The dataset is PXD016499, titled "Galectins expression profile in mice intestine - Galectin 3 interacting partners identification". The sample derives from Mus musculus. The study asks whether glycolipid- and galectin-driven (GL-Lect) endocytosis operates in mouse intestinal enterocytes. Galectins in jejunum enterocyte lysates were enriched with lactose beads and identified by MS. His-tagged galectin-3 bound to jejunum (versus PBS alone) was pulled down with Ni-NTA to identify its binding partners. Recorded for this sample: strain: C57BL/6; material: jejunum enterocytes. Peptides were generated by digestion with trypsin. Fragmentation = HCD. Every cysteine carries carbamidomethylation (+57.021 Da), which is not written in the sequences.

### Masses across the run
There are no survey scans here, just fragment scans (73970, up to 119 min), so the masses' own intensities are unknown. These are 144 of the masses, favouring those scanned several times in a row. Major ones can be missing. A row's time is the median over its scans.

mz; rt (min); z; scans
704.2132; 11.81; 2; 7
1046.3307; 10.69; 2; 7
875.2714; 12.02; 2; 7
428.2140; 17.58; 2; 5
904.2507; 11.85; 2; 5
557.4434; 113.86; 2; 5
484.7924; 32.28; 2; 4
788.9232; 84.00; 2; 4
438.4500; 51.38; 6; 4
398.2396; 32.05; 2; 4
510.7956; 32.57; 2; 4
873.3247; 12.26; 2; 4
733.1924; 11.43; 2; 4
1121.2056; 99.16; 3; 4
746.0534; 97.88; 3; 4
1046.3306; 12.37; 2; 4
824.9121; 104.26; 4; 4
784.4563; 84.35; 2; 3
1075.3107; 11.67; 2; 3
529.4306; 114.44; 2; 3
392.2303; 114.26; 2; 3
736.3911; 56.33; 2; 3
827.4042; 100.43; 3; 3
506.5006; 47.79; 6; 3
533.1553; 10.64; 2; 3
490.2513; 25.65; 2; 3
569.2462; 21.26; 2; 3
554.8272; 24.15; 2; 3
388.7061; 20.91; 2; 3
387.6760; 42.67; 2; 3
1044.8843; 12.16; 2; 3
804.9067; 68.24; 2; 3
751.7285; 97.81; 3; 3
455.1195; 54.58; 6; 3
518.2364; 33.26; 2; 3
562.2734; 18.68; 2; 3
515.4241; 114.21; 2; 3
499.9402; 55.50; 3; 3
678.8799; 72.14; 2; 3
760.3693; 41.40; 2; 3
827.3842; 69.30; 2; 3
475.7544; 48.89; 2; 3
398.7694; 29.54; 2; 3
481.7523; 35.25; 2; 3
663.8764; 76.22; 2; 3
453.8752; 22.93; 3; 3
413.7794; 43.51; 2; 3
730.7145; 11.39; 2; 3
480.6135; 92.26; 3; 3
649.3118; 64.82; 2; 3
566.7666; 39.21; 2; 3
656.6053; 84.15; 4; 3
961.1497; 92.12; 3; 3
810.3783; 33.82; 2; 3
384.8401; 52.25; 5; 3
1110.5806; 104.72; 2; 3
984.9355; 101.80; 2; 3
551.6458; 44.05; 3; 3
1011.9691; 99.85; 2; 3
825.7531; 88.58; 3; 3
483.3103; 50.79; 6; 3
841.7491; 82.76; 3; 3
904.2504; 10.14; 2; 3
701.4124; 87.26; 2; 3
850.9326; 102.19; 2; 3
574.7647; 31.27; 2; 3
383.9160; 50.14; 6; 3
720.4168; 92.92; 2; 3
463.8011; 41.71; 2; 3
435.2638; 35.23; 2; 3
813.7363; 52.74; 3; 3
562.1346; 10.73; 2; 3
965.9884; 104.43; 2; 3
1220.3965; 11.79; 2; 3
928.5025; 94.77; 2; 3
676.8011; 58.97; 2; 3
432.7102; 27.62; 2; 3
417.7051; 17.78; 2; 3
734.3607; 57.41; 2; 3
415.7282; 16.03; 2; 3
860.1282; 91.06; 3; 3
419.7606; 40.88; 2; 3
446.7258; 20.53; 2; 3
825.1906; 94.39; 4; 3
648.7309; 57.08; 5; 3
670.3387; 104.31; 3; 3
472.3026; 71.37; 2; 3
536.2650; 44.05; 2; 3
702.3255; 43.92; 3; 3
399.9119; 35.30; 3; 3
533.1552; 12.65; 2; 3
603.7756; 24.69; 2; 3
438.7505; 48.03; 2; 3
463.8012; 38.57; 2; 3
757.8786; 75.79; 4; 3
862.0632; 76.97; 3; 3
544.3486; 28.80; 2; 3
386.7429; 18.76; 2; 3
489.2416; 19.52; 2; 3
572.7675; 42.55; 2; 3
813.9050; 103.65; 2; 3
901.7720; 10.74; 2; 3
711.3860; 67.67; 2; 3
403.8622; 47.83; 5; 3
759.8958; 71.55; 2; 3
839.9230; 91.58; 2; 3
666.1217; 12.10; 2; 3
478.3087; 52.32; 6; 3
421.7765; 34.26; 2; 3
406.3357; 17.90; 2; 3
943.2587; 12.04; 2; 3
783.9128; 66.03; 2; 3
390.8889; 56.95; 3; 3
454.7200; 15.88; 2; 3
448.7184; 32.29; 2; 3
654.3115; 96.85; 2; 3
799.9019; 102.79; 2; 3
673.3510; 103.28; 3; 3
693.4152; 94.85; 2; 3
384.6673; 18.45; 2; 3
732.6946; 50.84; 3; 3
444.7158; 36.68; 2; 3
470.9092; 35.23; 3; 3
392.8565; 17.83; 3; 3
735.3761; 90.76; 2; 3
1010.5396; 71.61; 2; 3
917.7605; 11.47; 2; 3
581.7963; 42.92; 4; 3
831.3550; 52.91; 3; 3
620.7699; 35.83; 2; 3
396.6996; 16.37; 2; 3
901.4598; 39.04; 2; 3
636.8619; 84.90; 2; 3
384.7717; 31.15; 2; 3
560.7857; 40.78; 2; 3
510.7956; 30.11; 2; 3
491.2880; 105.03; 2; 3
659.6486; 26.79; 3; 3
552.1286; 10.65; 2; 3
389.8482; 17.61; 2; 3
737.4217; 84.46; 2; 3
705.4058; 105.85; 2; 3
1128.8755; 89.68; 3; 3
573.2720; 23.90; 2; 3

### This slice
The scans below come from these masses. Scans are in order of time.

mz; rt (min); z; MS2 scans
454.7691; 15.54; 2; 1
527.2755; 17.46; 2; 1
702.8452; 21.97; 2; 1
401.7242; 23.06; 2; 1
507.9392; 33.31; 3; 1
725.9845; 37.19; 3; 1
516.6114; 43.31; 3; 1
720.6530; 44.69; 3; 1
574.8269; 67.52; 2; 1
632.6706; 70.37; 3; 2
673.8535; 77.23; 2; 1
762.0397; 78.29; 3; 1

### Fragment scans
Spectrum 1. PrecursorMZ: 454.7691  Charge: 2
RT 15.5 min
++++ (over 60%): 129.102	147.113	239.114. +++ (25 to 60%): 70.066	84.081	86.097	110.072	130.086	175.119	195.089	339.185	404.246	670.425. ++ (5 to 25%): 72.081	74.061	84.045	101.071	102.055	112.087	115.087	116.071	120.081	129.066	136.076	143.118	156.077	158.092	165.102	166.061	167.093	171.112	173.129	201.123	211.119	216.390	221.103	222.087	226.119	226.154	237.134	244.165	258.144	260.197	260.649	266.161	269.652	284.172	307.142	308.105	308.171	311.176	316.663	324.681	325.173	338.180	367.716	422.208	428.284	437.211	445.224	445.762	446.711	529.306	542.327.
Peptide candidates: {"THKNPALK": 0.99}
Annotated peaks: 70.066 imm P, 74.061 a1, 84.081 imm K-NH3, 86.097 imm L/I, 110.072 imm H, 129.102 y1-H2O, 130.086 y1-NH3, 147.113 y1, 211.119 a2, 221.103 b2-H2O, 239.114 b2, 260.197 y2, 316.663 b6-NH3 2+, 325.173 b6 2+, 404.246 y7 2+, 428.284 y4, 445.762 p-H2O 2+, 542.327 y5, 670.425 y6

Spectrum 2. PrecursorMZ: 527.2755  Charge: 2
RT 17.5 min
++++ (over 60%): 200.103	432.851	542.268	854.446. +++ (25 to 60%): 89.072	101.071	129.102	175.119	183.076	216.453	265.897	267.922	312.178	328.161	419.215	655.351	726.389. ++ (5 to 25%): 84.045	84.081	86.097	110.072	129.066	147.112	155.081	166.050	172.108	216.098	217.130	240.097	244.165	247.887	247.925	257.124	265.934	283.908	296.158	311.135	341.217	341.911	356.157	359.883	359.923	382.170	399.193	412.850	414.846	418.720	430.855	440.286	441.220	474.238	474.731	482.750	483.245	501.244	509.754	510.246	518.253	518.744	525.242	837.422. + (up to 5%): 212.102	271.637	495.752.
Peptide candidates: {"AQQAITEHR": 0.99}
Annotated peaks: 84.045 imm E-H2O, 86.097 imm L/I, 101.071 imm Q, 110.072 imm H, 172.108 a2, 175.119 y1, 183.076 b2-NH3, 200.103 b2, 257.124 internal QQ, 271.637 y4 2+, 311.135 b3-NH3, 312.178 y2, 328.161 b3, 382.170 b4-NH3, 418.720 y7-H2O 2+, 419.215 y7-NH3 2+, 441.220 y3, 482.750 y8-H2O 2+, 483.245 y8-NH3 2+, 525.242 y4-NH3, 542.268 y4, 655.351 y5, 726.389 y6, 837.422 y7-NH3, 854.446 y7

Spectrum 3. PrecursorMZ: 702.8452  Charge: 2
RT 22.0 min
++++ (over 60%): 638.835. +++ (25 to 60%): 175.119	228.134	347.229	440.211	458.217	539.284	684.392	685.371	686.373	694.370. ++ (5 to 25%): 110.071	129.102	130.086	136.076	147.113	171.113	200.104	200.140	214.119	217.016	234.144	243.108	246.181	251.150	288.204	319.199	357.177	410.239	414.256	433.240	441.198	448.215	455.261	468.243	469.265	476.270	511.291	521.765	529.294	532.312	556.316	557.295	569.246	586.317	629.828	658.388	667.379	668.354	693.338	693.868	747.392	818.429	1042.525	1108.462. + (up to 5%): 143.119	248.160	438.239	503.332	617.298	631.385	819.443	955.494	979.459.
Peptide candidates: {"GAAYSHAEDSIRK": 0.90}
Annotated peaks: 110.071 imm H, 129.102 y1-H2O, 130.086 y1-NH3, 136.076 imm Y, 147.113 y1, 200.104 b3, 503.332 y4, 521.765 y9 2+, 569.246 b6-H2O, 747.392 y6, 818.429 y7, 955.494 y8, 1042.525 y9

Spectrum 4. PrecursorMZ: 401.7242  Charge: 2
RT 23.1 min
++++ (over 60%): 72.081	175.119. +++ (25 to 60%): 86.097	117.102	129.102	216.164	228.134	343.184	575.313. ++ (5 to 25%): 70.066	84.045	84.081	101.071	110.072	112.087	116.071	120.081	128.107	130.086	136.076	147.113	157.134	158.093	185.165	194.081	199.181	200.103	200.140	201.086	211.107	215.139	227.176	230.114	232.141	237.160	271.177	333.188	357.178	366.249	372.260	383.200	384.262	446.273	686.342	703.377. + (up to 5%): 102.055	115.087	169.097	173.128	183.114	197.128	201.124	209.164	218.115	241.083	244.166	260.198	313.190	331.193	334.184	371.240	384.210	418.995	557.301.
Peptide candidates: {"VQELTGR": 0.95}
Annotated peaks: 72.081 imm V, 84.045 imm E-H2O, 86.097 imm L/I, 101.071 imm Q, 102.055 imm E, 112.087 imm R-NH3, 158.093 y1-NH3, 175.119 y1, 197.128 internal LT-H2O, 200.140 a2, 211.107 b2-NH3, 215.139 internal LT, 228.134 b2, 232.141 y2, 333.188 y3, 343.184 y6-H2O 2+, 357.178 b3, 446.273 y4, 557.301 y5-H2O, 575.313 y5, 686.342 y6-NH3, 703.377 y6

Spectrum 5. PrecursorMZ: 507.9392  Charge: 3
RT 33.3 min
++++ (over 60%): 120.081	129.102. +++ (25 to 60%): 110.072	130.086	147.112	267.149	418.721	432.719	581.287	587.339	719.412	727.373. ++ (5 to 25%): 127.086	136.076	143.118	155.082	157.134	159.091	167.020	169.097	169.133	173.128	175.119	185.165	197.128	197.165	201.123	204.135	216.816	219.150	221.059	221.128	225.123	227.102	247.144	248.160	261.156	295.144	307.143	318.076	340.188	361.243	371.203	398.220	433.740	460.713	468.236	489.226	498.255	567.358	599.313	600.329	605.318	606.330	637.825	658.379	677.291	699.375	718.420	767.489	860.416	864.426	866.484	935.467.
Peptide candidates: {"VDRLDGAHAPELTK": 0.99}
Annotated peaks: 110.072 imm H, 129.102 y1-H2O, 130.086 y1-NH3, 147.112 y1, 248.160 y2, 340.188 internal PEL, 361.243 y3, 371.203 b3, 398.220 y7 2+, 432.719 b8 2+, 433.740 y8 2+, 468.236 b9 2+, 581.287 b11 2+, 587.339 y5, 599.313 b5, 637.825 b12 2+, 658.379 y6, 699.375 a7, 727.373 b7, 864.426 b8, 935.467 b9

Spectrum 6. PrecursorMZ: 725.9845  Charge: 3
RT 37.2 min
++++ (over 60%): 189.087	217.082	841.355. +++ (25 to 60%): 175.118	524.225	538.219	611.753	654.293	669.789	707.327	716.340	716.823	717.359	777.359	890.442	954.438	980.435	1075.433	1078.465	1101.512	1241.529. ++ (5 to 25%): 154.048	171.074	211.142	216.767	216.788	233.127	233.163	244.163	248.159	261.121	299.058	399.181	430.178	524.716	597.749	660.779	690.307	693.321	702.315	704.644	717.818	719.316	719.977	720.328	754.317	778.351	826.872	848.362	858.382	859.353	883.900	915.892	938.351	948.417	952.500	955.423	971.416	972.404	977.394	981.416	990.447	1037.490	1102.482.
Peptide candidates: {"SEEDGKEYHFISTEEM[Oxidation]TK": 0.90}
Annotated peaks: 189.087 a2, 217.082 b2, 248.159 y2, 538.219 b9 2+, 611.753 b10 2+, 719.977 p-H2O 3+, 754.317 y6, 777.359 y7-CH4SO, 841.355 y7, 890.442 y8-CH4SO, 954.438 y8, 971.416 y16-H2O 2+, 980.435 y16 2+, 1075.433 b9, 1101.512 y9

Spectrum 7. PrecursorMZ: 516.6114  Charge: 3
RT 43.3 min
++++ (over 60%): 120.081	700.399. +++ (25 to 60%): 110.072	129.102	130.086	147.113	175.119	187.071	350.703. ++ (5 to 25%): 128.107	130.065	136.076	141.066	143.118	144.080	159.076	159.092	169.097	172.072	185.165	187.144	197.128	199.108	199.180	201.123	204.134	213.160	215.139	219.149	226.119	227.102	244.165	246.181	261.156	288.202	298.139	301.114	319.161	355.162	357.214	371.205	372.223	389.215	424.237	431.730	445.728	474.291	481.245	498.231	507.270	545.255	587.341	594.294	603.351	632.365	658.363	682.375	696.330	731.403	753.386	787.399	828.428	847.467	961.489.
Peptide candidates: unidentified

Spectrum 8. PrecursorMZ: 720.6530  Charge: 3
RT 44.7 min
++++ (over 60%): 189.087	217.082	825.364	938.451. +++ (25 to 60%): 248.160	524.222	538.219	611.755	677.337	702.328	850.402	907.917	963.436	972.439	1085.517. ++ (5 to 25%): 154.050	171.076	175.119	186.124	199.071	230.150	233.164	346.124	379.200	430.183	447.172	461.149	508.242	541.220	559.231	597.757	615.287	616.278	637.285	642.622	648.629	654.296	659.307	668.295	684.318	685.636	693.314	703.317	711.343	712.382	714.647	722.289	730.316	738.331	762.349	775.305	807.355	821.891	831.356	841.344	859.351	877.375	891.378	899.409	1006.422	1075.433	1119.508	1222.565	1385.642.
Against scan 6, the neutral mass is about 15.99 Da lighter. Shared peaks include that scan's b2, b9, b9 2+, b10 2+ and y2. Shifted by that mass, divided by the ion's charge: that scan's y6 to 738.331, y7 to 825.364, y8 to 938.451, y9 to 1085.517, y16 2+ to 972.439.
Peptide candidates: {"SEEDGKEYHFISTEEMTK": 0.99}
Annotated peaks: 186.124 internal GK, 189.087 a2, 199.071 b2-H2O, 217.082 b2, 230.150 y2-H2O, 248.160 y2, 346.124 b3, 379.200 y3, 447.172 internal STEE, 461.149 b4, 508.242 y4, 538.219 b9 2+, 611.755 b10 2+, 637.285 y5, 648.629 y16 3+, 668.295 b11 2+, 684.318 y11-H2O 2+, 693.314 y11 2+, 714.647 p-H2O 3+, 738.331 y6, 775.305 b7, 807.355 y7-H2O, 821.891 y13 2+, 825.364 y7, 850.402 y14 2+, 891.378 b15 2+, 899.409 y15-NH3 2+, 907.917 y15 2+, 938.451 y8, 963.436 y16-H2O 2+, 972.439 y16 2+, 1075.433 b9, 1085.517 y9, 1222.565 y10, 1385.642 y11

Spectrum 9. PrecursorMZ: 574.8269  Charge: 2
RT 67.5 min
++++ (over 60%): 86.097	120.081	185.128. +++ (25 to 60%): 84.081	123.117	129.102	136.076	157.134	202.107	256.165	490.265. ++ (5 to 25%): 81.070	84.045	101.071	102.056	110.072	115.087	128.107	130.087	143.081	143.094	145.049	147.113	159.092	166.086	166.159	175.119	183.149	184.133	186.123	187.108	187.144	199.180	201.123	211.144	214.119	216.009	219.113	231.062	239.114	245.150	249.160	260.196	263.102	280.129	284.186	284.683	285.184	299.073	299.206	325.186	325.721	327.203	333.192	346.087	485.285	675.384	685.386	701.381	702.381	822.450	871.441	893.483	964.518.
Peptide candidates: {"LAAAFGKPINF": 0.99}
Annotated peaks: 84.081 imm K-NH3, 86.097 imm L/I, 115.087 internal AA-CO, 120.081 imm F, 143.081 internal AA, 157.134 a2, 166.086 y1, 183.149 internal PI-CO, 185.128 b2, 186.123 internal GK, 211.144 internal PI, 214.119 internal AAA, 219.113 internal AF, 256.165 b3, 263.102 y2-NH3, 280.129 y2, 299.206 a4, 325.186 internal PIN, 327.203 b4, 333.192 internal FGK, 490.265 y4, 675.384 y6, 822.450 y7, 893.483 y8, 964.518 y9

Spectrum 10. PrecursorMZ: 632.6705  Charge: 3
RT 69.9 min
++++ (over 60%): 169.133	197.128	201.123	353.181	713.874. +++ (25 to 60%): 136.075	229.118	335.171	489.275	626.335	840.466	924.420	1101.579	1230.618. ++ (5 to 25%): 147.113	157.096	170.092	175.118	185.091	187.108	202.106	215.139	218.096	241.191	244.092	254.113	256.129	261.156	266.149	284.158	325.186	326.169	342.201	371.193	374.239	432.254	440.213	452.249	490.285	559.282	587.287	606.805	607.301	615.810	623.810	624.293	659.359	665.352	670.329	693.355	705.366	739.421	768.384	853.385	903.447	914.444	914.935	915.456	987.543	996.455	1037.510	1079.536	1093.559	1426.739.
Peptide candidates: {"LSFRARSTGQPQPGTHR": 0.85}
Annotated peaks: 175.118 y1, 201.123 b2, 284.158 y5 2+, 665.352 b12 2+, 705.366 b13-NH3 2+, 713.874 b13 2+, 903.447 y8-NH3, 1426.739 b13

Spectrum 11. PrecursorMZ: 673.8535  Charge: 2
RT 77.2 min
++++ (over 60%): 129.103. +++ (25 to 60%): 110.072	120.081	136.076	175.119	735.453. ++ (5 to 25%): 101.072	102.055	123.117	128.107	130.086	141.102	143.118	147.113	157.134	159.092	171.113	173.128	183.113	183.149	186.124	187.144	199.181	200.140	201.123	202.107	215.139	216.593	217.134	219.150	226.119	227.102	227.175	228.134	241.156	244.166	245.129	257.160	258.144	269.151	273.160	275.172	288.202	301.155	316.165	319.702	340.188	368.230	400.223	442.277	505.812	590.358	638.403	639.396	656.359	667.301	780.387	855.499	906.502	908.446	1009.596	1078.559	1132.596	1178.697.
Peptide candidates: {"[Delta:H(2)C(2)]-ELAVQIYEEAR": 0.65}
Annotated peaks: 101.072 imm Q, 102.055 imm E, 136.076 imm Y, 175.119 y1, 241.156 a2, 269.151 b2, 340.188 b3, 667.301 y5, 780.387 y6, 908.446 y7, 1078.559 y9

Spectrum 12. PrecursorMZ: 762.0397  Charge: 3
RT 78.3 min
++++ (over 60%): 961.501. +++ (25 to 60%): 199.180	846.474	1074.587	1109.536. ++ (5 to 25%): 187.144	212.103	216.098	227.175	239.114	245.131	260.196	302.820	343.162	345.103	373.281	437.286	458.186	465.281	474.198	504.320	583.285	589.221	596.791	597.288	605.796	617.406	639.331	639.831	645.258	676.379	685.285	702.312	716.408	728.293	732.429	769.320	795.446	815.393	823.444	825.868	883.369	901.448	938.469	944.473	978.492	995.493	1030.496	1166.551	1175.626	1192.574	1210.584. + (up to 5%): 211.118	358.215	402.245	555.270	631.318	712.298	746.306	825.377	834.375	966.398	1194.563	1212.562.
Peptide candidates: {"SGFARPGDLEFEDFSQVINR": 0.90}
Annotated peaks: 402.245 y3, 702.312 b13-H2O 2+, 716.408 y6, 901.448 b9, 978.492 y8, 1030.496 b10

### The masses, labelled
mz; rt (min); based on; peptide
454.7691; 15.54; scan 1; THKNPALK
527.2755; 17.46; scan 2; AQQAITEHR
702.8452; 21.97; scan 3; GAAYSHAEDSIRK
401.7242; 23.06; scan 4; VQELTGR
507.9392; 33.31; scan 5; VDRLDGAHAPELTK
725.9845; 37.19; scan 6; SEEDGKEYHFISTEEM[Oxidation]TK
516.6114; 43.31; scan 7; unknown
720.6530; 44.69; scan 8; SEEDGKEYHFISTEEMTK
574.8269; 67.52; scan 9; LAAAFGKPINF
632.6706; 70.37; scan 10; LSFRARSTGQPQPGTHR
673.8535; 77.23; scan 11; [Delta:H(2)C(2)]-ELAVQIYEEAR (uncertain)
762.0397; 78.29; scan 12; SGFARPGDLEFEDFSQVINR